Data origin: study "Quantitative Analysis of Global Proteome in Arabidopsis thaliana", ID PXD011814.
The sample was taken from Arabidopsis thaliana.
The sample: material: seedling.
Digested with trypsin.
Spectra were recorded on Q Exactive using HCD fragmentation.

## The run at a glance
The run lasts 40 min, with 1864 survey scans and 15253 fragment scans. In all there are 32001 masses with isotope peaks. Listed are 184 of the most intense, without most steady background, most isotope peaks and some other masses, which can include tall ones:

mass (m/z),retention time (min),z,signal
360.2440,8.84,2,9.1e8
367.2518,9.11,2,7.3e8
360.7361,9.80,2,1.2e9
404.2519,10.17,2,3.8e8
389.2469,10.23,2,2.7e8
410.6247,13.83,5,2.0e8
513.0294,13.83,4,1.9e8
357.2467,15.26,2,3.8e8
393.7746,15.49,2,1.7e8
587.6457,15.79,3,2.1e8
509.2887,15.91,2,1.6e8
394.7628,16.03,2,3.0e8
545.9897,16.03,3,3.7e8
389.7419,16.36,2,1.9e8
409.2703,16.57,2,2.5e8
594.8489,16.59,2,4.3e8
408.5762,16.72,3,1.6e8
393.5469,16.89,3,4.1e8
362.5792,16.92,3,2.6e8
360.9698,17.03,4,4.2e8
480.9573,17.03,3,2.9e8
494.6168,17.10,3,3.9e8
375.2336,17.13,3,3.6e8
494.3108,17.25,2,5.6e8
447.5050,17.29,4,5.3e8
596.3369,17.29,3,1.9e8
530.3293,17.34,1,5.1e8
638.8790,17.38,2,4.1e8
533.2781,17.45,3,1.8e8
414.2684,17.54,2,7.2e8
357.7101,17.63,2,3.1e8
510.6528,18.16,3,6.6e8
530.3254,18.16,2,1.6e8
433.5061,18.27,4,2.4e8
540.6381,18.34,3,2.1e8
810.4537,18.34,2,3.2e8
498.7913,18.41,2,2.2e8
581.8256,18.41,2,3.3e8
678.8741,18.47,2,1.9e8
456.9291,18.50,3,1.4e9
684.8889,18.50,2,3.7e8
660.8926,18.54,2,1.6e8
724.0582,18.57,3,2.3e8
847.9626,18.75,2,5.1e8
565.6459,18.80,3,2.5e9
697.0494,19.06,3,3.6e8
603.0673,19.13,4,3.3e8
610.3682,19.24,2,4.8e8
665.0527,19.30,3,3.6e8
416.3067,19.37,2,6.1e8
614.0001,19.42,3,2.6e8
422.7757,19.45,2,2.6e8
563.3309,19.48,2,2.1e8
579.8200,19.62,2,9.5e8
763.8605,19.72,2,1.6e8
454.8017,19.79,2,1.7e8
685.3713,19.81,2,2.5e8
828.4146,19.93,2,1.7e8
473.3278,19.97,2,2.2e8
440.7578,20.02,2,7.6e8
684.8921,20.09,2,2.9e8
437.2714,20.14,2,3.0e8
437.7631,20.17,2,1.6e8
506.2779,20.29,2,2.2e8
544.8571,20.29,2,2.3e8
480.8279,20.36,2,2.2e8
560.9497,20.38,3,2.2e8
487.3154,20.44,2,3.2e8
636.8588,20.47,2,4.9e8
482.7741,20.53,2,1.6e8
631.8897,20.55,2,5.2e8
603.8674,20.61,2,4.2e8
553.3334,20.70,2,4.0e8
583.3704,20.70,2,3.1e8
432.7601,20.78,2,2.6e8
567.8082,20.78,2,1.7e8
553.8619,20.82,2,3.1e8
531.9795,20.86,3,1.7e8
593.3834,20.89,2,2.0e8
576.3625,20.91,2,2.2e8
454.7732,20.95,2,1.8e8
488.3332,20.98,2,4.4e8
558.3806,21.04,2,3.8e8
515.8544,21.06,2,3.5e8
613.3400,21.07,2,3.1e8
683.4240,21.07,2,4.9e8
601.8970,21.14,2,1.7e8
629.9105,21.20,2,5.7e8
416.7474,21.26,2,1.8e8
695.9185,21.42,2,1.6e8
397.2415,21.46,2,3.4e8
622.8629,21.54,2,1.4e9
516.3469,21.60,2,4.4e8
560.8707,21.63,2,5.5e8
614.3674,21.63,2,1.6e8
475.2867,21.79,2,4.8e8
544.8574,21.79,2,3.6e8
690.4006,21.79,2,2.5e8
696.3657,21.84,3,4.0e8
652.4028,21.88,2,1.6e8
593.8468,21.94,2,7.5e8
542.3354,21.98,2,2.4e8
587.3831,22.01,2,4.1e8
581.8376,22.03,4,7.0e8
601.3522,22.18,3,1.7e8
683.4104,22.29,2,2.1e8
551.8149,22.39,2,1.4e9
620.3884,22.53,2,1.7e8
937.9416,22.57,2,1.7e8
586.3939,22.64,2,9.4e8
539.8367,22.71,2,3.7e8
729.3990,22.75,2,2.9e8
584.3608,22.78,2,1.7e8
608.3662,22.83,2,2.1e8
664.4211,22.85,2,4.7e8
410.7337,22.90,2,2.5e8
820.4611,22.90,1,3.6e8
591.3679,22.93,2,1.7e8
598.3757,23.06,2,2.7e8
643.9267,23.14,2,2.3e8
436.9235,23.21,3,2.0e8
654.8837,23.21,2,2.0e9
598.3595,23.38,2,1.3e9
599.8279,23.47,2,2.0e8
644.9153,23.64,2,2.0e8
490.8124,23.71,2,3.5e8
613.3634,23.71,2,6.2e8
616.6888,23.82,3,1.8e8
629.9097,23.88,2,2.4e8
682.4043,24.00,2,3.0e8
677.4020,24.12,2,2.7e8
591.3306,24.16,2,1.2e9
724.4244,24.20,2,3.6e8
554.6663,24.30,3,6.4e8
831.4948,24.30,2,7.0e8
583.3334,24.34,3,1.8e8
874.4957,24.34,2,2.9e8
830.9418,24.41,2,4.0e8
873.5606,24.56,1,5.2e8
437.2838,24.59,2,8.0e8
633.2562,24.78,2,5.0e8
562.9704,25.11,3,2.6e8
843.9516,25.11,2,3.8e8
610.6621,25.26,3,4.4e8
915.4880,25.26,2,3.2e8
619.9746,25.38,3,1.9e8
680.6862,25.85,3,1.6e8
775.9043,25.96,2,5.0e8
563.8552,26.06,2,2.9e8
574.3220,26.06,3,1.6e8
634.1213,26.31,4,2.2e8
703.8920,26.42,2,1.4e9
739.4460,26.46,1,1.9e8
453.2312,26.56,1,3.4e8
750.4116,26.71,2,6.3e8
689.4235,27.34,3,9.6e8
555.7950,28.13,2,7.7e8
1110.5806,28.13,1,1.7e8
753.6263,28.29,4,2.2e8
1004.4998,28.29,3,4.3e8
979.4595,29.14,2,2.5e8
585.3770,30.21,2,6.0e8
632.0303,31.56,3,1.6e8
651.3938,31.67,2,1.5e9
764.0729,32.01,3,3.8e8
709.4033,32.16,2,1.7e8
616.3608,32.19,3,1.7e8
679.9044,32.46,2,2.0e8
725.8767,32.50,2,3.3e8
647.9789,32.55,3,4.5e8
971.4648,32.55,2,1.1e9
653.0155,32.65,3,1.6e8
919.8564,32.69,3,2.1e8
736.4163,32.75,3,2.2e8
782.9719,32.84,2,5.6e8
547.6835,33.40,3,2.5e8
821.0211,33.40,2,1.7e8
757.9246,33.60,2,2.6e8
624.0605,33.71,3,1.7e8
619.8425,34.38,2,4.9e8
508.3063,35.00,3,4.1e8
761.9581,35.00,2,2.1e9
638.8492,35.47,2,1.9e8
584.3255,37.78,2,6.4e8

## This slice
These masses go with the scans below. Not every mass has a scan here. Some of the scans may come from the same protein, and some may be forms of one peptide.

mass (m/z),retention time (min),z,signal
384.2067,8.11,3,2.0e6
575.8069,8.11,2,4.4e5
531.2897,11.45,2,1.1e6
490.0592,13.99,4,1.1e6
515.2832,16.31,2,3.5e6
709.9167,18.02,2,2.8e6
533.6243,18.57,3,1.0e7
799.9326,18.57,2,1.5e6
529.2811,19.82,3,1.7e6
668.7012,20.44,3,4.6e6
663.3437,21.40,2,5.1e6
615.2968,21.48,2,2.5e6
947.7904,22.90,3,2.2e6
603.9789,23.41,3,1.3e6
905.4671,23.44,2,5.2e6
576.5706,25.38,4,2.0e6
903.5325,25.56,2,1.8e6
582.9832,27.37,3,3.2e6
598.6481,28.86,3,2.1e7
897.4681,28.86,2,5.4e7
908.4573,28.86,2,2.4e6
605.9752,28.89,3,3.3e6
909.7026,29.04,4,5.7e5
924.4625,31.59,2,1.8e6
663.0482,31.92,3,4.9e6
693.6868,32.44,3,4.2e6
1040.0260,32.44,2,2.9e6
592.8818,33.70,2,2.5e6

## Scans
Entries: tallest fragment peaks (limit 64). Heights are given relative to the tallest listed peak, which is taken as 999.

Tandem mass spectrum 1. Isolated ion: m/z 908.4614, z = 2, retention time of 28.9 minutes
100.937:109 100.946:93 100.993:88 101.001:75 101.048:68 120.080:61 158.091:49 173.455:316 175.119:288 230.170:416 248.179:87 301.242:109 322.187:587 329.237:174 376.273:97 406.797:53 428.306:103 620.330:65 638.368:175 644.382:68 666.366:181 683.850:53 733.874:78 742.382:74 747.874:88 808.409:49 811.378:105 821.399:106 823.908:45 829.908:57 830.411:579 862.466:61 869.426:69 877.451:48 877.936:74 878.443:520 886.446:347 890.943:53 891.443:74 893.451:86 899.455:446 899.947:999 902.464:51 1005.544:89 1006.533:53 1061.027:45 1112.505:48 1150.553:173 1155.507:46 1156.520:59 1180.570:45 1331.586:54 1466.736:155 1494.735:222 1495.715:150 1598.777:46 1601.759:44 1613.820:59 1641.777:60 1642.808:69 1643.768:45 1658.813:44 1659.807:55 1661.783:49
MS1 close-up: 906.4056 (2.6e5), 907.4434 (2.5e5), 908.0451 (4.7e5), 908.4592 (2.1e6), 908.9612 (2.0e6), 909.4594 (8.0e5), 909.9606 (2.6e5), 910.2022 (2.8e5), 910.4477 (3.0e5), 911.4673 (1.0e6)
Peak labels: {"y1 +R": 175.119, "y2 +F": 322.187, "y6": 811.378, "y9 +PIE": 1150.553, "b1 +(tmt)-V": 329.237, "b2 +V": 428.306, "b4 +SE(na)": 666.366, "b7 +PIE": 1005.544, "b11": 1494.735, "b12 +F": 1641.777, "y1-NH3": 158.091, "a1": 301.242, "a4": 638.368, "a11": 1466.736, "parent-H2O++": 899.455, "parent-NH3++": 899.947, "F immonium": 120.080, "cleaved tag": 230.170}
Assignment: (tmt)-VVSEPIEMTQEFR with a sodium ion in place of a proton (+21.982 Da) (unlocalised)
Conf.: 90%

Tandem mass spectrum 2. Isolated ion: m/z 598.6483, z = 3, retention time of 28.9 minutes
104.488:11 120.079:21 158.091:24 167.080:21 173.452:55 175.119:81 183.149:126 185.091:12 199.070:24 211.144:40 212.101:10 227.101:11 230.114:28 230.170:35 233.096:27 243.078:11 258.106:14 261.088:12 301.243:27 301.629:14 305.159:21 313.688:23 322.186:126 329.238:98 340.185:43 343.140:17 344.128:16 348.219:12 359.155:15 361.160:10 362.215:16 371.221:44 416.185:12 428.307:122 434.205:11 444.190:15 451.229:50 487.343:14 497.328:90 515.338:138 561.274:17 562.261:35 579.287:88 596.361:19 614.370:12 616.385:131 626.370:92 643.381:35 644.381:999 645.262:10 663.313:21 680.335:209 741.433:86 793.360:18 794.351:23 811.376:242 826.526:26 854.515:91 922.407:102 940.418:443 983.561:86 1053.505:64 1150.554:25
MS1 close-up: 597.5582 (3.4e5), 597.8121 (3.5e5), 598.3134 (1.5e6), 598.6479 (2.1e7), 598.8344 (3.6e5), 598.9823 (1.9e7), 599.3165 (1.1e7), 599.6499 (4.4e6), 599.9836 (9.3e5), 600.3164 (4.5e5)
Against scan 1, the neutral mass is about 21.99 Da lighter. The peaks in common include that scan's b1, b2, y1, y2, y6 and y9. Moved by the same mass: scan 1's b4 to 644.381, b7 to 983.561.
Peak labels: {"y1 +R": 175.119, "y2 +F": 322.186, "y3 +E": 451.229, "y4 +Q": 579.287, "y5 +T": 680.335, "y6 +M": 811.376, "y7 +E": 940.418, "y8 +I": 1053.505, "y9 +P": 1150.554, "b1 +(tmt)-V": 329.238, "b2 +V": 428.307, "b3 +S": 515.338, "b4 +E": 644.381, "b5 +P": 741.433, "b6 +I": 854.515, "b7 +E": 983.561, "y1-NH3": 158.091, "y2-NH3": 305.159, "y3-NH3": 434.205, "y4-H2O": 561.274, "y4-NH3": 562.261, "y5-NH3": 663.313, "y6-H2O": 793.360, "y6-NH3": 794.351, "y7-H2O": 922.407, "b3-H2O": 497.328, "b4-H2O": 626.370, "a1": 301.243, "a3": 487.343, "a4": 616.385, "a6": 826.526, "int PI-CO": 183.149, "int PI": 211.144, "int TQ-H2O": 212.101, "int EP": 227.101, "int TQ": 230.114, "int MT": 233.096, "int EM-H2O": 243.078, "int QE": 258.106, "int EM": 261.088, "int EPI": 340.185, "int TQE": 359.155, "F immonium": 120.079, "cleaved tag": 230.170}
Assignment: (tmt)-VVSEPIEMTQEFR
Conf.: 99%

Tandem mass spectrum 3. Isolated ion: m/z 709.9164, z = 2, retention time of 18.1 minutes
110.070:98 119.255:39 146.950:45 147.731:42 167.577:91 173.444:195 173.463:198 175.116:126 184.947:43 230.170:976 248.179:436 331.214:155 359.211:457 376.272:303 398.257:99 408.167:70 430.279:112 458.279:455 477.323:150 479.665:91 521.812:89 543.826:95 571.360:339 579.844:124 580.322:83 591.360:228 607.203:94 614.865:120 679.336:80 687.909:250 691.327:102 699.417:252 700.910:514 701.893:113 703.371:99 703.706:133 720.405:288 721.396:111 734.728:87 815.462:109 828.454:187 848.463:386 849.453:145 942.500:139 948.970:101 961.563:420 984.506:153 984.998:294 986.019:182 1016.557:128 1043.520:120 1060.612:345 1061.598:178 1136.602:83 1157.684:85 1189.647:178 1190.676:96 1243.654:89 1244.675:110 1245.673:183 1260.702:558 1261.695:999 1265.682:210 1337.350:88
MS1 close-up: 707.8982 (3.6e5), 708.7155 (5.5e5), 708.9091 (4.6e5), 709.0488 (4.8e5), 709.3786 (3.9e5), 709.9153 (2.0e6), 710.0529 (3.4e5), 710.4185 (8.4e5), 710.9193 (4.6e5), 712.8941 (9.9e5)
Peak labels: {"y1 +K(tmt)": 376.272, "y2 +T": 477.323, "y3 +N": 591.360, "y4 +E": 720.405, "y5 +Q": 848.463, "y7 +VL": 1060.612, "b1 +(tmt)-E": 359.211, "b2 +V": 458.279, "b3 +L": 571.360, "b4 +Q": 699.417, "b5 +E": 828.454, "b6 +N": 942.500, "y4-NH3": 703.371, "y7-H2O++": 521.812, "a1": 331.214, "a2": 430.279, "parent-H2O++": 700.910, "cleaved tag": 230.170}
Assignment: (tmt)-EVLQENTK(tmt)
Conf.: 99%

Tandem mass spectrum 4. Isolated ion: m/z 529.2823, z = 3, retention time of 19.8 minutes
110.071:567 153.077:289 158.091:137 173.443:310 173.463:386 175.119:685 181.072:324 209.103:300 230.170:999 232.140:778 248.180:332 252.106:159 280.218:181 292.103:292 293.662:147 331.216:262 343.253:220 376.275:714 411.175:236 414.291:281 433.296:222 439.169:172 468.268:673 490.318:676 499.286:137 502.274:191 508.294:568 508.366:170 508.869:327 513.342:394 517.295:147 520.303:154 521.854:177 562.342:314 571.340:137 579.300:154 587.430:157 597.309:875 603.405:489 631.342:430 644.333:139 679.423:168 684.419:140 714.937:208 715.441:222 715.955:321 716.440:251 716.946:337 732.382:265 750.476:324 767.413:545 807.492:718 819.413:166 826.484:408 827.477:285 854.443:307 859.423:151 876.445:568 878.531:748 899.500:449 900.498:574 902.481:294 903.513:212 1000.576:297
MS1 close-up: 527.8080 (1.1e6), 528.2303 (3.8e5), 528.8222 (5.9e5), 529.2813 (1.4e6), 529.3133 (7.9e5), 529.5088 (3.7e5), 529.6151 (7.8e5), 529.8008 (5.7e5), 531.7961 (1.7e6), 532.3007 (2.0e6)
Peak labels: {"y1 +R": 175.119, "y4 +GVH": 468.268, "y5 +E": 597.309, "y7 +GI": 767.413, "y8 +S": 854.443, "b1 +(tmt)-T": 331.216, "b2 +W": 517.295, "b3 +N": 631.342, "b4 +T": 732.382, "b5 +S": 819.413, "b6 +G": 876.445, "y1-NH3": 158.091, "y5-H2O": 579.300, "b2-H2O": 499.286, "b6-NH3": 859.423, "H immonium": 110.071, "cleaved tag": 230.170}
Assignment: (tmt)-TWNTSGIEGVHR
Conf.: 99%

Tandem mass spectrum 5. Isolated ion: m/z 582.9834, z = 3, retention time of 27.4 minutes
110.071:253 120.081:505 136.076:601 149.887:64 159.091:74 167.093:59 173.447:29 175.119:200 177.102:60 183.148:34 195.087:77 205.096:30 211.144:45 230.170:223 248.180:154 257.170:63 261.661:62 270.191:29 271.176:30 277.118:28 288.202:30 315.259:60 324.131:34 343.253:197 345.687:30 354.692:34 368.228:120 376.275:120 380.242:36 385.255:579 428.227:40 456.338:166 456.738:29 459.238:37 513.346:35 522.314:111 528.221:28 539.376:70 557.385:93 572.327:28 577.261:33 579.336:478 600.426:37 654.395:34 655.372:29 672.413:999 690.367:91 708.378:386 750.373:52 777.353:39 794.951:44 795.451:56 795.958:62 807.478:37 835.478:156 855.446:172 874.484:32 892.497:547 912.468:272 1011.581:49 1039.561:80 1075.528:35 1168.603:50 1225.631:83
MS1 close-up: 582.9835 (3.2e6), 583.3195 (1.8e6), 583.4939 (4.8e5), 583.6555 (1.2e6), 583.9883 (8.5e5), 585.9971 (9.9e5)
Peak labels: {"y1 +R": 175.119, "y2 +L": 288.202, "y3 +P": 385.255, "y4 +H": 522.314, "y4++": 261.661, "y5 +G": 579.336, "y6 +E": 708.378, "y6++": 354.692, "y7 +F": 855.446, "y7++": 428.227, "y8 +G": 912.468, "y8++": 456.738, "y9 +Y": 1075.528, "b1 +(tmt)-I": 343.253, "b2 +L": 456.338, "b3 +T": 557.385, "b4 +D": 672.413, "b5 +Y": 835.478, "b6 +G": 892.497, "b7 +F": 1039.561, "b8 +E": 1168.603, "b9 +G": 1225.631, "y2-H2O": 270.191, "y2-NH3": 271.176, "y3-NH3": 368.228, "y6-H2O": 690.367, "y6-H2O++": 345.687, "b3-H2O": 539.376, "b4-H2O": 654.395, "b6-H2O": 874.484, "a1": 315.259, "a5": 807.478, "int GH-CO": 167.093, "int GF-CO": 177.102, "int PL-CO": 183.148, "int GH": 195.087, "int GF": 205.096, "int PL": 211.144, "int FE": 277.118, "int EGH": 324.131, "H immonium": 110.071, "F immonium": 120.081, "Y immonium": 136.076, "cleaved tag": 230.170}
Assignment: (tmt)-ILTDYGFEGHPLR
Conf.: 99%

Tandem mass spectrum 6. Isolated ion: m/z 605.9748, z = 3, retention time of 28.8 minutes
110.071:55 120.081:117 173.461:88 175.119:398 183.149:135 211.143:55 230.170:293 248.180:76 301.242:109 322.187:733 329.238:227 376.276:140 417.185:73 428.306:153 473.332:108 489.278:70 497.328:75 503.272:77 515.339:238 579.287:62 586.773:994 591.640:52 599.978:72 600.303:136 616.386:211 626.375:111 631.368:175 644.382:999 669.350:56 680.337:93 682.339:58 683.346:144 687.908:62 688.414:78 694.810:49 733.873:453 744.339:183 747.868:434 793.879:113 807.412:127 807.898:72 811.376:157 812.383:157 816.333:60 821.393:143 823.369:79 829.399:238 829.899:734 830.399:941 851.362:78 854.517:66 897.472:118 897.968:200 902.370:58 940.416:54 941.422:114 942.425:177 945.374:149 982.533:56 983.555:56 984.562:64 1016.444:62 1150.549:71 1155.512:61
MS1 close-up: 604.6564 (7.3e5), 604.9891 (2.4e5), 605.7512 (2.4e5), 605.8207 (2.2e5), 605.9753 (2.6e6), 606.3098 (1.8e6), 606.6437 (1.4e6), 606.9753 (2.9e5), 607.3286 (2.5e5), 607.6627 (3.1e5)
The same neutral mass as scan 1, at another charge and at about the same time. A modification may sit on another residue here, which would move the fragments between the two sites. Shared peaks include that scan's b1, b2, y1, y2 and y6.
Peak labels: {"y1 +R": 175.119, "y2 +F": 322.187, "y4 +QE": 579.287, "y5 +T": 680.337, "y6 +M": 811.376, "y9++ +PIE(na)": 586.773, "y11++ +SE": 694.810, "y12++ +V": 744.339, "b1 +(tmt)-V": 329.238, "b2 +V": 428.306, "b3 +S": 515.339, "b4 +E": 644.382, "b6 +PI": 854.517, "y7-NH3": 945.374, "y9-NH3": 1155.512, "b3-H2O": 497.328, "b4-H2O": 626.375, "a1": 301.242, "a4": 616.386, "parent-NH3+++": 600.303, "int PI-CO": 183.149, "int PI": 211.143, "F immonium": 120.081, "cleaved tag": 230.170, "y6 iso1": 812.383}
Assignment: (tmt)-VVSEPIEMTQEFR plus a sodium ion in place of a proton (+21.982 Da), site not determined
Conf.: 90%

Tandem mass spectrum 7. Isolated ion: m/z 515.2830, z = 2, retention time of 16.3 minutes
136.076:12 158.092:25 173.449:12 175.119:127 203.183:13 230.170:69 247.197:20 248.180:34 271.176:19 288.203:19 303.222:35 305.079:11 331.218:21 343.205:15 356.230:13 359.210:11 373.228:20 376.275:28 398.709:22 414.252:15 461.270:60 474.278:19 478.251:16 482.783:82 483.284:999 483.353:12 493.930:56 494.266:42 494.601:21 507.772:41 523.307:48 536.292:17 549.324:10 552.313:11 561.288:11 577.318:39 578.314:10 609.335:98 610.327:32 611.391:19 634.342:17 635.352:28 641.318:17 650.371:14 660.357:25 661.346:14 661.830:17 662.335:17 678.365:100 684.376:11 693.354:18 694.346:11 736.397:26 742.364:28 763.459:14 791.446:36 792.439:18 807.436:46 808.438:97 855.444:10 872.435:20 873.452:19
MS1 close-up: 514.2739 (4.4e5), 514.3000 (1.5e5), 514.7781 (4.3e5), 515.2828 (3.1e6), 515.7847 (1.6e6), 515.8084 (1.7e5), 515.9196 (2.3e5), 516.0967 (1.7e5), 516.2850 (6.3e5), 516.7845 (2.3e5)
Peak labels: no ion series assigned
Assignment: unknown

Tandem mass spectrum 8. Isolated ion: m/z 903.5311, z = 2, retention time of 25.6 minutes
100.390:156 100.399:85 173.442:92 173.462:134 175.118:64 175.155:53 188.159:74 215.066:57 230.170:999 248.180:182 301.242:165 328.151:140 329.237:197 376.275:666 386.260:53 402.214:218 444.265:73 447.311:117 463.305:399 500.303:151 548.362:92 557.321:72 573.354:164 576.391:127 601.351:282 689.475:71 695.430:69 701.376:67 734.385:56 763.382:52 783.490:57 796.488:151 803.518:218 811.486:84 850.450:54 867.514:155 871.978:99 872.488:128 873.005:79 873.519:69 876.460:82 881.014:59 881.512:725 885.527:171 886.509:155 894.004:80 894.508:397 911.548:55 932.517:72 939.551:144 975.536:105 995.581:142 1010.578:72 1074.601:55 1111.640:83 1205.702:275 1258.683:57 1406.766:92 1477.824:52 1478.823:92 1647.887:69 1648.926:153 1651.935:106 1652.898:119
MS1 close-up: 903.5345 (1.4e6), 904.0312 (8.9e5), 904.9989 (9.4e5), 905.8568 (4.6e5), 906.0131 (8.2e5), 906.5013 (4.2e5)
Peak labels: {"y1 +K(tmt)": 376.275, "y2 +A": 447.311, "y3 +T": 548.362, "y4 +F": 695.430, "y5 +T": 796.488, "y6 +A": 867.514, "y7 +Q": 995.581, "y9 +PI": 1205.702, "y12 +GNT": 1477.824, "b1 +(tmt)-V": 329.237, "b2 +G": 386.260, "b3 +N": 500.303, "b4 +T": 601.351, "b6 +PI": 811.486, "b7 +Q": 939.551, "b8 +A": 1010.578, "b9 +T": 1111.640, "b10 +F": 1258.683, "a1": 301.242, "a4": 573.354, "a6": 783.490, "a7": 911.548, "parent-H2O++": 894.508, "cleaved tag": 230.170, "y12 iso1": 1478.823}
Assignment: (tmt)-VGNTPIQATFTAK(tmt)
Conf.: 99%
Further peaks fit a co-eluting peptide: (tmt)-GDPTYLVVENDK(tmt) [z=2] - y4 734.385, b5 763.382, b7 975.536, b8 1074.601, y10 1406.766

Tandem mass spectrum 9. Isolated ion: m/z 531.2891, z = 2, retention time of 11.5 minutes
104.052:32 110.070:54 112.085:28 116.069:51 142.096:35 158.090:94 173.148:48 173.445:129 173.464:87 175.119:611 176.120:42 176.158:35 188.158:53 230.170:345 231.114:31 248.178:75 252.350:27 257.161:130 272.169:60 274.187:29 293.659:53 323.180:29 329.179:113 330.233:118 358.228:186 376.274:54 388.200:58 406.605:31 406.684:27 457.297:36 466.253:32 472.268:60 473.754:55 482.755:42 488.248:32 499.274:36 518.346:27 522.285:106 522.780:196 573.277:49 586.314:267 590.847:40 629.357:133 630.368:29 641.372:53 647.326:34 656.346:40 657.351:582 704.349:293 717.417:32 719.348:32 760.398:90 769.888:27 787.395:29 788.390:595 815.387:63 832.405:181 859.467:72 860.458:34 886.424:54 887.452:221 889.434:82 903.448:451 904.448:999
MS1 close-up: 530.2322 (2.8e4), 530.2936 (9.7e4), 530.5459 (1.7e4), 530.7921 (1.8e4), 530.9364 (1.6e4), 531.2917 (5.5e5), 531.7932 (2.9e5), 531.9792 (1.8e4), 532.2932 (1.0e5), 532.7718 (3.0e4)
Peak labels: {"y1 +R": 175.119, "y2 +V": 274.187, "y6": 647.326, "y7 +G": 704.349, "b1 +(tmt)-Q": 358.228, "b3 +GG": 472.268, "b4 +N": 586.314, "b5 +A": 657.351, "b6 +M": 788.390, "b7 +V": 887.452, "y1-NH3": 158.090, "y2-NH3": 257.161, "y3-NH3": 388.200, "y5-NH3": 573.277, "a1": 330.233, "a5": 629.357, "a6": 760.398, "a7": 859.467, "parent-H2O++": 522.285, "parent-NH3++": 522.780, "int MV": 231.114, "M immonium": 104.052, "R-NH3 immonium": 112.085, "cleaved tag": 230.170, "y1 iso1": 176.120}
Assignment: (tmt)-QGGNAMVR
Conf.: 95%

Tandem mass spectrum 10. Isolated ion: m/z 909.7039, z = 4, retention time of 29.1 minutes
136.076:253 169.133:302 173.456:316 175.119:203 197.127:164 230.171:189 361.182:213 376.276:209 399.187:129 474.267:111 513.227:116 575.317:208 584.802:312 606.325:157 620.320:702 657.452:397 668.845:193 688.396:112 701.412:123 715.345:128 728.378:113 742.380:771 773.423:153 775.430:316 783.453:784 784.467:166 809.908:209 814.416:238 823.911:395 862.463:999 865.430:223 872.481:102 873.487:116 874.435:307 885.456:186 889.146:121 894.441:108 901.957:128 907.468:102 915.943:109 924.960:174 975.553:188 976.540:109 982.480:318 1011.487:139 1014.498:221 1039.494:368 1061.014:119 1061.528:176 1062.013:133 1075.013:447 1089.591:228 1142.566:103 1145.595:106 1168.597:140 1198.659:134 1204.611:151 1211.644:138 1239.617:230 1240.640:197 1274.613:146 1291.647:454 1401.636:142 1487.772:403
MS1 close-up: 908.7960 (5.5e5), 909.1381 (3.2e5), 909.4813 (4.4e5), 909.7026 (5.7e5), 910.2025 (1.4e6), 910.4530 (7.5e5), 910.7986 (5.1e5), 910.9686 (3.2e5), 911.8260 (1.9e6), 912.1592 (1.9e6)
Peak labels: no ion series assigned
Assignment: none found

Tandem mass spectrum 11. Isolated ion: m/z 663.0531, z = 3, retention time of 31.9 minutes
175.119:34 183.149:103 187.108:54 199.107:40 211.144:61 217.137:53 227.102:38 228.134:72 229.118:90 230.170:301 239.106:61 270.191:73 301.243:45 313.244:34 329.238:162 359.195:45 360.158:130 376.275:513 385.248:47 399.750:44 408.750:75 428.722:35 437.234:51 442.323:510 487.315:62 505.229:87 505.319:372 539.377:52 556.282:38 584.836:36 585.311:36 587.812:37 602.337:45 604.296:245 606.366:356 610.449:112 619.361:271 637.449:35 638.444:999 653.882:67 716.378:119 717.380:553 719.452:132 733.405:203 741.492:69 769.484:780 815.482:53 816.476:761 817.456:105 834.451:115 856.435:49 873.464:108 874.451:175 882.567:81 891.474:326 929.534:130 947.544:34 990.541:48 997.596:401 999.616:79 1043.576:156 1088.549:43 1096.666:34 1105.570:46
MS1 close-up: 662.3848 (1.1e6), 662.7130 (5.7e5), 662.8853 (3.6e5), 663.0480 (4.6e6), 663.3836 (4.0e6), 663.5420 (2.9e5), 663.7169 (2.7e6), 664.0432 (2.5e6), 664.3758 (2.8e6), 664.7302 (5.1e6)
Peak labels: {"y1 +K(tmt)": 376.275, "y2 +E": 505.319, "y3 +N": 619.361, "y4 +N": 733.405, "y5 +T": 834.451, "y6 +G": 891.474, "y7 +V": 990.541, "y8 +D": 1105.570, "b1 +(tmt)-V": 329.238, "b2 +L": 442.323, "b3 +P": 539.377, "b4 +V": 638.444, "b5 +M": 769.484, "b6 +I": 882.567, "b7 +D": 997.596, "b8 +V": 1096.666, "y3-NH3": 602.337, "y4-NH3": 716.378, "y6-H2O": 873.464, "y6-NH3": 874.451, "y6-H2O++": 437.234, "y8-NH3": 1088.549, "a1": 301.243, "a4": 610.449, "a5": 741.492, "int LP-CO": 183.149, "int LP": 211.144, "int ID": 229.118, "int MID": 360.158, "int PVMID": 556.282, "cleaved tag": 230.170}
Assignment: (tmt)-VLPVMIDVGTNNEK(tmt)
Conf.: 90%

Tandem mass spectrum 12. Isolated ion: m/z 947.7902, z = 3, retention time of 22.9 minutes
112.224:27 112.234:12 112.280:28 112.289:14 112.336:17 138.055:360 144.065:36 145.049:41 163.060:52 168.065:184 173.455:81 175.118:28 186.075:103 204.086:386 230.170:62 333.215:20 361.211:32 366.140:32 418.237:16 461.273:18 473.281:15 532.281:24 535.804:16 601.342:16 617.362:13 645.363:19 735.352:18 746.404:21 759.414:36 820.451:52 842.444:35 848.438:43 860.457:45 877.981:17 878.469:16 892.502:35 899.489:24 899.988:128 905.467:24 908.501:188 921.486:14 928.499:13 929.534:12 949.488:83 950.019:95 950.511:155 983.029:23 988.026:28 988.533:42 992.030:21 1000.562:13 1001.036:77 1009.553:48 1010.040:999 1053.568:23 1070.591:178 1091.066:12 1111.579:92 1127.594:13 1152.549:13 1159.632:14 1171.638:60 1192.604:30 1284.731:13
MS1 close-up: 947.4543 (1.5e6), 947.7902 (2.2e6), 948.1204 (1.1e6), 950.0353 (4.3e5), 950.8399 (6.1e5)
Peak labels: no ion series assigned
Assignment: no confident match

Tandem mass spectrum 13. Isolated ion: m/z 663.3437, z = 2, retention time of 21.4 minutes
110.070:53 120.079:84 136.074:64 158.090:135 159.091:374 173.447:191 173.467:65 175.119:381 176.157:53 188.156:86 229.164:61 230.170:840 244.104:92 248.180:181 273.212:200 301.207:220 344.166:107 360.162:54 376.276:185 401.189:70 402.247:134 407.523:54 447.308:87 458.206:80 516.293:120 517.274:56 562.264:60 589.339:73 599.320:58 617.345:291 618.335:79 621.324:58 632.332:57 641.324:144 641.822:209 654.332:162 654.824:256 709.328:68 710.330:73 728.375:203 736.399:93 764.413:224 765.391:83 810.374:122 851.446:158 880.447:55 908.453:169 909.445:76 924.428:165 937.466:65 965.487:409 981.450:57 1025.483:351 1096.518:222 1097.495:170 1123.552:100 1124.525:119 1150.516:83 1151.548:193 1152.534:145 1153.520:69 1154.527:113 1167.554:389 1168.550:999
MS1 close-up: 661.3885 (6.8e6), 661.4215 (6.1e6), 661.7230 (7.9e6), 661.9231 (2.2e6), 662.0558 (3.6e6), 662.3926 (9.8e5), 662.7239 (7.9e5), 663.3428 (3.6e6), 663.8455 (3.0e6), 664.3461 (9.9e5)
Peak labels: {"y1 +R": 175.119, "y5": 562.264, "y6 +F": 709.328, "y7 +T": 810.374, "y8 +N": 924.428, "y9 +T": 1025.483, "b1 +(tmt)-A": 301.207, "b3 +TN": 516.293, "b4 +T": 617.345, "b5 +F": 764.413, "b6 +S": 851.446, "b7 +G": 908.453, "b8 +G": 965.487, "b9 +W": 1151.548, "y1-NH3": 158.090, "y2-NH3": 344.166, "y3-NH3": 401.189, "y4-NH3": 458.206, "a1": 273.212, "parent-H2O++": 654.332, "parent-NH3++": 654.824, "F immonium": 120.079, "W immonium": 159.091, "cleaved tag": 230.170}
Assignment: (tmt)-ATNTFSGGWR
Conf.: 99%

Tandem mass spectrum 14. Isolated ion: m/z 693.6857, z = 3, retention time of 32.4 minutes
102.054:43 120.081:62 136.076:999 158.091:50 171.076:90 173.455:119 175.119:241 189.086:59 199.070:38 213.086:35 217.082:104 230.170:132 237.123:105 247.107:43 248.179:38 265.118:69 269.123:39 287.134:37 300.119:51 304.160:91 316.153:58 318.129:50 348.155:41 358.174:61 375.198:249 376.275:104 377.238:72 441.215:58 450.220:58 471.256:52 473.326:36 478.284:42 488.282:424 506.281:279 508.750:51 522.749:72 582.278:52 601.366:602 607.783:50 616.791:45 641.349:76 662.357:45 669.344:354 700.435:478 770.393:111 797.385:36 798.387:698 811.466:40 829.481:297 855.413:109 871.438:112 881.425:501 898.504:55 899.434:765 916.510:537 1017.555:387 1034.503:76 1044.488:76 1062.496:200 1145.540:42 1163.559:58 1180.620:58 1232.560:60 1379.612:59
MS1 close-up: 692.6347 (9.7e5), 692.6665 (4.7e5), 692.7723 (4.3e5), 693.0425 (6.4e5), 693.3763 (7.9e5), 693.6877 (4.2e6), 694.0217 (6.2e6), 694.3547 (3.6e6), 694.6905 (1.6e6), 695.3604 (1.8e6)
Peak labels: {"y1 +R": 175.119, "y2 +E": 304.160, "y3 +A": 375.198, "y4 +L": 488.282, "y5 +I": 601.366, "y6 +V": 700.435, "y7 +E": 829.481, "y8 +S": 916.510, "y9 +T": 1017.555, "y10 +Y": 1180.620, "b1 +(tmt)-F": 377.238, "b2 +E": 506.281, "b3 +Y": 669.344, "b4 +E": 798.387, "b5 +T": 899.434, "b6 +Y": 1062.496, "b9 +TSE": 1379.612, "y1-NH3": 158.091, "y2-NH3": 287.134, "y3-NH3": 358.174, "y4-NH3": 471.256, "y7-H2O": 811.466, "y8-H2O": 898.504, "b5-H2O": 881.425, "b6-H2O": 1044.488, "b7-H2O": 1145.540, "b8-H2O": 1232.560, "a2": 478.284, "a4": 770.393, "a5": 871.438, "a6": 1034.503, "int TS-H2O": 171.076, "int TS": 189.086, "int SE-H2O": 199.070, "int SE": 217.082, "int TY-CO": 237.123, "int TY-H2O": 247.107, "int TY": 265.118, "int TSE-H2O": 300.119, "int TSE": 318.129, "E immonium": 102.054, "F immonium": 120.081, "Y immonium": 136.076, "cleaved tag": 230.170}
Assignment: (tmt)-FEYETYTSEVILAER
Conf.: 99%

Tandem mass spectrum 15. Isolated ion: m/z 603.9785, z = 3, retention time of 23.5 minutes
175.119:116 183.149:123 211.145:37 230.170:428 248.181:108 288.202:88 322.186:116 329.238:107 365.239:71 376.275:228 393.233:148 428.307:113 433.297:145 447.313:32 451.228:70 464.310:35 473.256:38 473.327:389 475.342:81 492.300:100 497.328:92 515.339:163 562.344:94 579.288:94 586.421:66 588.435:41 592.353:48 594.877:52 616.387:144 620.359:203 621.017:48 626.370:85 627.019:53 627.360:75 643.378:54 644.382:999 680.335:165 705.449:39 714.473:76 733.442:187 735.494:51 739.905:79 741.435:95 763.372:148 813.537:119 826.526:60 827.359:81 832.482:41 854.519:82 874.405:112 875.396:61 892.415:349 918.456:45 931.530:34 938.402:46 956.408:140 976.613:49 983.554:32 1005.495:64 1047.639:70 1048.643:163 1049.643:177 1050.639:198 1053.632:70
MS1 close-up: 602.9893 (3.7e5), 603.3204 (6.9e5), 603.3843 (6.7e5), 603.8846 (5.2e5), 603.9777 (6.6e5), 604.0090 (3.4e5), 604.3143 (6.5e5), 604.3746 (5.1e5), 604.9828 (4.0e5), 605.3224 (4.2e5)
Against scan 2, this peptide measures about 15.99 Da heavier. Shared peaks include scan 2's b5, b6, b7, y1, y2, y3, y4 and y5. Shifted by that mass: that scan's y7 to 956.408.
Peak labels: {"y1 +R": 175.119, "y2 +F": 322.186, "y3 +E": 451.228, "y4 +Q": 579.288, "y5 +T": 680.335, "y7 +EM(ox)": 956.408, "b1 +(tmt)-V": 329.238, "b2 +V": 428.307, "b3 +S": 515.339, "b4 +E": 644.382, "b5 +P": 741.435, "b6 +I": 854.519, "b7 +E": 983.554, "y6-CH4SO": 763.372, "y7-CH4SO": 892.415, "y7-H2O": 938.402, "y8-CH4SO": 1005.495, "b3-H2O": 497.328, "b4-H2O": 626.370, "a4": 616.387, "a6": 826.526, "cleaved tag": 230.170}
Assignment: (tmt)-VVSEPIEM(ox)TQEFR
Conf.: 99%

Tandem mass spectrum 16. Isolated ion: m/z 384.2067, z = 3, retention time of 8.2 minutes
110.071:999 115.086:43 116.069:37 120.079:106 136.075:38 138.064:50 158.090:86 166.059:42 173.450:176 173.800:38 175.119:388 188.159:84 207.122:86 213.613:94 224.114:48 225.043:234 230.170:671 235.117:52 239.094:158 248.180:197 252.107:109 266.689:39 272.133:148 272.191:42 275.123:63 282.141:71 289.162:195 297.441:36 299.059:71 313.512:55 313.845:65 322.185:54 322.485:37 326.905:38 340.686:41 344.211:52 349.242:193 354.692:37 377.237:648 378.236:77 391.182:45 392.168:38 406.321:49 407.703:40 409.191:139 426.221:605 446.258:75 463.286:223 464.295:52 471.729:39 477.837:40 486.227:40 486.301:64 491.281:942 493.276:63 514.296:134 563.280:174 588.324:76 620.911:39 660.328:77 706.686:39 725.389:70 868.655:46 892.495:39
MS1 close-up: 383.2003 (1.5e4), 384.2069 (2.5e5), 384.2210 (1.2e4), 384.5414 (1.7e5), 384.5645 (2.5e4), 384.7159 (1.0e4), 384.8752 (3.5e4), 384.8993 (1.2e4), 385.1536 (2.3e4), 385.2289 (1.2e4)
Peak labels: {"y1 +R": 175.119, "y2 +N": 289.162, "y3 +H": 426.221, "y3++": 213.613, "y4 +H": 563.280, "y4++": 282.141, "y5 +P": 660.328, "b1 +(tmt)-F": 377.237, "b2 +N": 491.281, "b3 +P": 588.324, "b4 +H": 725.389, "y1-NH3": 158.090, "y2-NH3": 272.133, "y3-NH3": 409.191, "b4-NH3++": 354.692, "a1": 349.242, "a2": 463.286, "int PH-CO": 207.122, "int HN-CO": 224.114, "int PH": 235.117, "int HN": 252.107, "int HH": 275.123, "H immonium": 110.071, "F immonium": 120.079, "cleaved tag": 230.170}
Assignment: (tmt)-FNPHHNR
Conf.: 99%

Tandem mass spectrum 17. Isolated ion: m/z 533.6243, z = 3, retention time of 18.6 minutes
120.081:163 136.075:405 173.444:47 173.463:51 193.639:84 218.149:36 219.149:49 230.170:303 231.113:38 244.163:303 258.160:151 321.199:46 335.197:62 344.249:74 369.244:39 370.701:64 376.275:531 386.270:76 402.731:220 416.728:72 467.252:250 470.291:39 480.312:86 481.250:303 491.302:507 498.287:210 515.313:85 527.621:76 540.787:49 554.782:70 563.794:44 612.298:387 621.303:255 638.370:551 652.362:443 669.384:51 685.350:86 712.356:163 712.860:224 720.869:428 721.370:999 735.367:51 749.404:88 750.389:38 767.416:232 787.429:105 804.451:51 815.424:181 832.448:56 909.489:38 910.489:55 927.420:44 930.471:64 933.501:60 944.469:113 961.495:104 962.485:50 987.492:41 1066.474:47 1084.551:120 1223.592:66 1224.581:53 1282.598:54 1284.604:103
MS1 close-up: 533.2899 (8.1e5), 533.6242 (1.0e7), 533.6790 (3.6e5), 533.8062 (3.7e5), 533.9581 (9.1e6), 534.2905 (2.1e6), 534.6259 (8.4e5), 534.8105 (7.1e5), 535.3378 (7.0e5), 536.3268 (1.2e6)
Peak labels: {"y1 +K(tmt)": 376.275, "y2 +D": 491.302, "y3 +F": 638.370, "y4 +E": 767.416, "y5 +Y": 930.471, "y6 +G": 987.492, "y7 +P": 1084.551, "b1 +(tmt)-R": 386.270, "b1++": 193.639, "b2 +E": 515.313, "b2++": 258.160, "b4 +PG": 669.384, "b4++": 335.197, "b5 +Y": 832.448, "b5++": 416.728, "b6 +E": 961.495, "b6++": 481.250, "b7++ +F": 554.782, "b8 +D": 1223.592, "b8++": 612.298, "y4-H2O": 749.404, "y4-NH3": 750.389, "b2-NH3": 498.287, "b4-NH3": 652.362, "b5-NH3": 815.424, "b6-NH3": 944.469, "a5": 804.451, "a6": 933.501, "parent-H2O+++": 527.621, "F immonium": 120.081, "Y immonium": 136.075, "cleaved tag": 230.170}
Assignment: (tmt)-REPGYEFDK(tmt)
Conf.: 99%

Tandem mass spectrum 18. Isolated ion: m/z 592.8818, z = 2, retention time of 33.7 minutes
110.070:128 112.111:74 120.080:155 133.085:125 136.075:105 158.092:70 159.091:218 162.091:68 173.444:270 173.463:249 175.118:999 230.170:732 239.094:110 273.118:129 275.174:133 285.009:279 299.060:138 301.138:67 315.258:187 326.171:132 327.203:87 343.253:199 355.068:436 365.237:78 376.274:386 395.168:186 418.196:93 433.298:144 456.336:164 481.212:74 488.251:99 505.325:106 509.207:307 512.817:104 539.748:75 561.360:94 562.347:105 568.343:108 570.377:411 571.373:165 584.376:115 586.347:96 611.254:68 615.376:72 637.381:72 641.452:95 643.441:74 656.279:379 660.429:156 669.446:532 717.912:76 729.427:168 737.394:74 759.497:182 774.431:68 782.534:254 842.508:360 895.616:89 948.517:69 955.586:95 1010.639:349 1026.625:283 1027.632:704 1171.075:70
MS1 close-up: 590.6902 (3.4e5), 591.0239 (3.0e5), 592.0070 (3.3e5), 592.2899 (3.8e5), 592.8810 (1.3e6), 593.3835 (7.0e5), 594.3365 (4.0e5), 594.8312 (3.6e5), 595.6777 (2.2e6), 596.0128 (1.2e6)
Peak labels: {"y1 +R": 175.118, "y5": 615.376, "y6 +N": 729.427, "y7 +L": 842.508, "b1 +(tmt)-I": 343.253, "b2 +L": 456.336, "b3 +N": 570.377, "b4 +V": 669.446, "b5 +I": 782.534, "b6 +L": 895.616, "b7 +D": 1010.639, "y1-NH3": 158.092, "y2-NH3": 273.118, "a1": 315.258, "a4": 641.452, "parent-NH3++": 584.376, "int LNV": 327.203, "cleaved tag": 230.170}
Assignment: (tmt)-ILNVILDR
Conf.: 99%

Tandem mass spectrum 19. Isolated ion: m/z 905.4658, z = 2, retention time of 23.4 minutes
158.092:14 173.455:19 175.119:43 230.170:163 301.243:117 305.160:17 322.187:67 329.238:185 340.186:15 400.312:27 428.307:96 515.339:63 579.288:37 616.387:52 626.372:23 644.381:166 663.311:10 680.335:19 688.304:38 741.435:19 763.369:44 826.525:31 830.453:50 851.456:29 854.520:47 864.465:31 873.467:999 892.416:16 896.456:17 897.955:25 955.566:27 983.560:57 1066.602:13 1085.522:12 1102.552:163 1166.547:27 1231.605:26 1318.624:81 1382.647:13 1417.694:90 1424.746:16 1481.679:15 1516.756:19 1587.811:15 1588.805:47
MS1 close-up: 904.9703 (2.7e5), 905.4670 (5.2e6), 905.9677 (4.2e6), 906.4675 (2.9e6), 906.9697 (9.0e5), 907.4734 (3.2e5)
Same neutral mass as scan 15, at another charge and at about the same time. Shared peaks include that scan's b4, b5, b6, b7, y1, y2, y4 and y5.
Peak labels: {"y1 +R": 175.119, "y2 +F": 322.187, "y4 +QE": 579.288, "y5 +T": 680.335, "y9": 1166.547, "b1 +(tmt)-V": 329.238, "b2 +V": 428.307, "b3 +S": 515.339, "b4 +E": 644.381, "b5 +P": 741.435, "b6 +I": 854.520, "b7 +E": 983.560, "y1-NH3": 158.092, "y2-NH3": 305.160, "y5-NH3": 663.311, "y6-CH4SO": 763.369, "y7-CH4SO": 892.416, "y9-CH4SO": 1102.552, "y11-CH4SO": 1318.624, "y12-CH4SO": 1417.694, "b4-H2O": 626.372, "b8-CH4SO": 1066.602, "b11-CH4SO": 1424.746, "a1": 301.243, "a2": 400.312, "a4": 616.387, "a6": 826.525, "a7": 955.566, "parent-CH4SO++": 873.467, "parent-H2O++": 896.456, "int EPI": 340.186, "cleaved tag": 230.170}
Assignment: (tmt)-VVSEPIEM(ox)TQEFR
Conf.: 99%

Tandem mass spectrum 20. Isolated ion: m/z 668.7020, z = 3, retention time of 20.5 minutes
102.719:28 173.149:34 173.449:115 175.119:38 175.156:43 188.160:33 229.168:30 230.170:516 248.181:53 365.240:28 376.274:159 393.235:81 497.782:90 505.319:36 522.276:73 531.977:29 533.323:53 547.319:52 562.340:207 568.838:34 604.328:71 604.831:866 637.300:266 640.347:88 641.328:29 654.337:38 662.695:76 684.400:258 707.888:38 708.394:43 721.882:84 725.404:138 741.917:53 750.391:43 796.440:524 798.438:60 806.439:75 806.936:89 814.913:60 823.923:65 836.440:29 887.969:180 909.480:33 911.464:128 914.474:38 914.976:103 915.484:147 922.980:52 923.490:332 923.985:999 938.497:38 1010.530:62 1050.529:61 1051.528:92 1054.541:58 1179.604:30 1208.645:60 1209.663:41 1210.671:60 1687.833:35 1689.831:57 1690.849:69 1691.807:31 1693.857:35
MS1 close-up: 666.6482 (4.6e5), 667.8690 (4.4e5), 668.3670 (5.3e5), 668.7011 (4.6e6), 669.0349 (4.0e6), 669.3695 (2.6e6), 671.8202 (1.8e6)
Peak labels: {"y1 +K(tmt)": 376.274, "y2 +E": 505.319, "y3 +G": 562.340, "y4 +Y": 725.404, "y5 +A": 796.440, "y6 +D": 911.464, "y7 +V": 1010.530, "y8++ +K(tmt)": 684.400, "y9++ +D": 741.917, "y10++ +E": 806.439, "b1 +(tmt)-Y": 393.235, "b2 +E": 522.276, "b3 +D": 637.300, "b4++ +K(tmt)": 497.782, "b5++ +V": 547.319, "b6 +D": 1208.645, "b6++": 604.831, "b7++ +A": 640.347, "b8++ +Y": 721.882, "b9++ +G": 750.391, "b10++ +E": 814.913, "a1": 365.240, "parent-H2O+++": 662.695, "cleaved tag": 230.170, "y10++ iso1": 806.936}
Assignment: (tmt)-YEDK(tmt)VDAYGEK(tmt)
Conf.: 99%

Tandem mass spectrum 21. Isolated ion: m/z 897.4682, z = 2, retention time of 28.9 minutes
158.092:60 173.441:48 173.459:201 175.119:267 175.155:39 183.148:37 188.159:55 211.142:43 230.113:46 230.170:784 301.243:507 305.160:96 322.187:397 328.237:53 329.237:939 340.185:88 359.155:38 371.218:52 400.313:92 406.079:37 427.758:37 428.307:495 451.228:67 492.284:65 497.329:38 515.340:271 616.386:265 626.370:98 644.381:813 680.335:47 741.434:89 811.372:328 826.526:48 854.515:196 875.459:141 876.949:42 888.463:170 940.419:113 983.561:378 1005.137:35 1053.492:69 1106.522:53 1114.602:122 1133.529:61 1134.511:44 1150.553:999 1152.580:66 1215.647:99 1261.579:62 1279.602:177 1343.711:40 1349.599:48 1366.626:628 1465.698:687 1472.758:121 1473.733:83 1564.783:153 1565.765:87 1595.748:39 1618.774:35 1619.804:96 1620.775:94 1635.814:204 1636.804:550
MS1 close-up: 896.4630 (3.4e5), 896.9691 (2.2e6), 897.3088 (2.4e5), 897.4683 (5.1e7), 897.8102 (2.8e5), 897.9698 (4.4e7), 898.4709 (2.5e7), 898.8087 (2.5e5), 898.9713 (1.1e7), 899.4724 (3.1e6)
Same neutral mass as scan 2, at another charge and at about the same time. Recurring here: that scan's y1, y2, y3, y5, y6, y7, y8 and y9.
Peak labels: {"y1 +R": 175.119, "y2 +F": 322.187, "y3 +E": 451.228, "y5 +TQ": 680.335, "y6 +M": 811.372, "y7 +E": 940.419, "y8 +I": 1053.492, "y9 +P": 1150.553, "y10 +E": 1279.602, "y11 +S": 1366.626, "y12 +V": 1465.698, "b1 +(tmt)-V": 329.237, "b2 +V": 428.307, "b3 +S": 515.340, "b4 +E": 644.381, "b5 +P": 741.434, "b6 +I": 854.515, "b7 +E": 983.561, "b8 +M": 1114.602, "b9 +T": 1215.647, "b10 +Q": 1343.711, "b11 +E": 1472.758, "b12 +F": 1619.804, "y1-NH3": 158.092, "y2-NH3": 305.160, "y9-NH3": 1133.529, "y10-H2O": 1261.579, "y11-NH3": 1349.599, "b3-H2O": 497.329, "b4-H2O": 626.370, "a1": 301.243, "a2": 400.313, "a4": 616.386, "a6": 826.526, "parent-H2O++": 888.463, "int PI-CO": 183.148, "int PI": 211.142, "int TQ": 230.113, "int EPI": 340.185, "int TQE": 359.155, "cleaved tag": 230.170}
Assignment: (tmt)-VVSEPIEMTQEFR
Conf.: 99%

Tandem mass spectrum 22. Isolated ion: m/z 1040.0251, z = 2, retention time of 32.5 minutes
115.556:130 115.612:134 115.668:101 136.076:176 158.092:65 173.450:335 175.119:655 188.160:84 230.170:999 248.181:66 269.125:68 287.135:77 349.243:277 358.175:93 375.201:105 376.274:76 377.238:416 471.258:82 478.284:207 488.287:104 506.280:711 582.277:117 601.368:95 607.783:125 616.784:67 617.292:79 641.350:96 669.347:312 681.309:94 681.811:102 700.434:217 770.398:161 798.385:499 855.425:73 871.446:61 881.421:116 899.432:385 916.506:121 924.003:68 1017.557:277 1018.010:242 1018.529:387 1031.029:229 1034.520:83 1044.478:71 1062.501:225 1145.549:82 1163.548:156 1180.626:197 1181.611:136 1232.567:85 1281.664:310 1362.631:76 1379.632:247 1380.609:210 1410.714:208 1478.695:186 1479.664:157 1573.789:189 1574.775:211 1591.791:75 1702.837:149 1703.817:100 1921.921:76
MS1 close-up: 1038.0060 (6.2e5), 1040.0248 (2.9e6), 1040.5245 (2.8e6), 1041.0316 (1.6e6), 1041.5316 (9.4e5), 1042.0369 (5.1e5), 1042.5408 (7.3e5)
The same neutral mass as scan 14, at another charge and at about the same time. Recurring here: scan 14's y1, y3, y4, y5, y6, y8, y9 and y10.
Peak labels: {"y1 +R": 175.119, "y3 +AE": 375.201, "y4 +L": 488.287, "y5 +I": 601.368, "y6 +V": 700.434, "y8 +SE": 916.506, "y9 +T": 1017.557, "y10 +Y": 1180.626, "y11 +T": 1281.664, "y11++": 641.350, "y12 +E": 1410.714, "y13 +Y": 1573.789, "y14 +E": 1702.837, "b1 +(tmt)-F": 377.238, "b2 +E": 506.280, "b3 +Y": 669.347, "b4 +E": 798.385, "b5 +T": 899.432, "b6 +Y": 1062.501, "b7 +T": 1163.548, "b9 +SE": 1379.632, "b10 +V": 1478.695, "b11 +I": 1591.791, "y1-NH3": 158.092, "y2-NH3": 287.135, "y3-NH3": 358.175, "y4-NH3": 471.258, "b5-H2O": 881.421, "b6-H2O": 1044.478, "b7-H2O": 1145.549, "b8-H2O": 1232.567, "a1": 349.243, "a2": 478.284, "a4": 770.398, "a5": 871.446, "parent-H2O++": 1031.029, "Y immonium": 136.076, "cleaved tag": 230.170}
Assignment: (tmt)-FEYETYTSEVILAER
Conf.: 99%

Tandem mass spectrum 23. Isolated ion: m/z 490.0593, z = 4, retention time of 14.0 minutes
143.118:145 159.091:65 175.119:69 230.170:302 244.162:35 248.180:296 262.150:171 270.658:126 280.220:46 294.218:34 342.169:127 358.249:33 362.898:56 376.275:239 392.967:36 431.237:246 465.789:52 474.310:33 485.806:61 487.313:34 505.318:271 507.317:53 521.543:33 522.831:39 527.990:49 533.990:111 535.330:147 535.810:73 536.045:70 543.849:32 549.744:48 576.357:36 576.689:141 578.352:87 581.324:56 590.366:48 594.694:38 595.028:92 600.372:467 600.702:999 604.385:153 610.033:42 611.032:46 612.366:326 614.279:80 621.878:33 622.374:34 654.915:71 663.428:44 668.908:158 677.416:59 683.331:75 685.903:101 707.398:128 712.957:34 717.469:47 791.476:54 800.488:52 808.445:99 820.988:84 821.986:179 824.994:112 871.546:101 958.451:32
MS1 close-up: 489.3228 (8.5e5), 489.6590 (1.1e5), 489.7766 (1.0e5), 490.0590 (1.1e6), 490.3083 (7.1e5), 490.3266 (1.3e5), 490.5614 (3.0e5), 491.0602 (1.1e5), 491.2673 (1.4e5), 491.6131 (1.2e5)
Peak labels: {"y1 +K(tmt)": 376.275, "y2 +E": 505.318, "y3 +V": 604.385, "y4 +L": 717.469, "y6 +PG": 871.546, "y8++ +QR": 578.352, "y9++ +S": 621.878, "y10++ +Q": 685.903, "b1++ +(tmt)-K(tmt)": 294.218, "b2++ +Q": 358.249, "b4++ +SQ": 465.789, "b5++ +R": 543.849, "b5+++": 362.898, "b8++ +PGL": 677.416, "b10++ +VE": 791.476, "b10+++": 527.990, "y2-H2O": 487.313, "y2-H2O++": 244.162, "b5-NH3++": 535.330, "b7-NH3++": 612.366, "b8-NH3++": 668.908, "parent-NH3++++": 485.806, "cleaved tag": 230.170, "y9++ iso1": 622.374}
Assignment: (tmt)-K(tmt)QSQRPGLVEK(tmt)
Conf.: 99%

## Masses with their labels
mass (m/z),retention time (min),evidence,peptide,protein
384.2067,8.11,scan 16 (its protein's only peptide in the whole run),(tmt)-FNPHHNR,TIF3D1 (rests on one peptide)
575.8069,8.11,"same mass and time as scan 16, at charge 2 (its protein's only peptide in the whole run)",(tmt)-FNPHHNR,TIF3D1 (rests on one peptide)
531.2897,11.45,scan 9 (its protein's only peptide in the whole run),(tmt)-QGGNAMVR,At4g24780 (rests on one peptide)
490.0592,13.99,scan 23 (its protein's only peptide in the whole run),(tmt)-K(tmt)QSQRPGLVEK(tmt),hypothetical protein (A0A7G2DZC5) (rests on one peptide)
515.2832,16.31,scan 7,unknown,-
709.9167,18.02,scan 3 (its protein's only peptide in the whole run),(tmt)-EVLQENTK(tmt),RRP41 (rests on one peptide)
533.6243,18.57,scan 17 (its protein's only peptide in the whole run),(tmt)-REPGYEFDK(tmt),NusB/RsmB/TIM44 domain-containing protein (A0A654FSY8) (rests on one peptide)
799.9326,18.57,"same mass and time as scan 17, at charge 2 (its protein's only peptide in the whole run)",(tmt)-REPGYEFDK(tmt),NusB/RsmB/TIM44 domain-containing protein (A0A654FSY8) (rests on one peptide)
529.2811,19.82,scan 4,(tmt)-TWNTSGIEGVHR,EMB2369
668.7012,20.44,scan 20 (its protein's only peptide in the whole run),(tmt)-YEDK(tmt)VDAYGEK(tmt),RTNLB4 (rests on one peptide)
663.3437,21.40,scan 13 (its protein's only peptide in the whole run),(tmt)-ATNTFSGGWR,ABCF3 (rests on one peptide)
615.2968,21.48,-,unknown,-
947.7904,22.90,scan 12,unknown,-
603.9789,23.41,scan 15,(tmt)-VVSEPIEM(ox)TQEFR,NAD9
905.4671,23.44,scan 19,(tmt)-VVSEPIEM(ox)TQEFR,NAD9
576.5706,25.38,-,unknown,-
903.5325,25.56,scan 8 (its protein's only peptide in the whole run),(tmt)-VGNTPIQATFTAK(tmt),At5g44550 (rests on one peptide)
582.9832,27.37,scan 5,(tmt)-ILTDYGFEGHPLR,NAD9
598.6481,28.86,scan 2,(tmt)-VVSEPIEMTQEFR,NAD9
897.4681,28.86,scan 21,(tmt)-VVSEPIEMTQEFR,NAD9
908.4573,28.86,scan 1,"(tmt)-VVSEPIEMTQEFR and a sodium ion in place of a proton (+21.982 Da), position not fixed by the fragments",NAD9
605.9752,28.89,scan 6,"(tmt)-VVSEPIEMTQEFR, carrying a sodium ion in place of a proton (+21.982 Da) at an undetermined site",NAD9
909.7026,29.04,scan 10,unknown,-
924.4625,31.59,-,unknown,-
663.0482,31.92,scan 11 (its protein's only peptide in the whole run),(tmt)-VLPVMIDVGTNNEK(tmt),NAD-ME1 (rests on one peptide)
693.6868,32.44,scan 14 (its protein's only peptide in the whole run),(tmt)-FEYETYTSEVILAER,JAL11 (rests on one peptide)
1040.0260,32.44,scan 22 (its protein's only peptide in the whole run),(tmt)-FEYETYTSEVILAER,JAL11 (rests on one peptide)
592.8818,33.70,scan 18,(tmt)-ILNVILDR,EMB2369

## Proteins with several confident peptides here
- Scans 1, 2, 5, 6, 15, 19 and 21: 2 peptides of NADH dehydrogenase [ubiquinone] iron-sulfur protein 3 (NAD9, Q95748). These scans cover residues 132-144 and 164-176 of its 190 residues.
- Scans 4 and 18: 2 peptides of Leucine--tRNA ligase, chloroplastic/mitochondrial (EMB2369, Q9XEA0). These scans cover residues 768-779 and 958-965 of its 973 residues.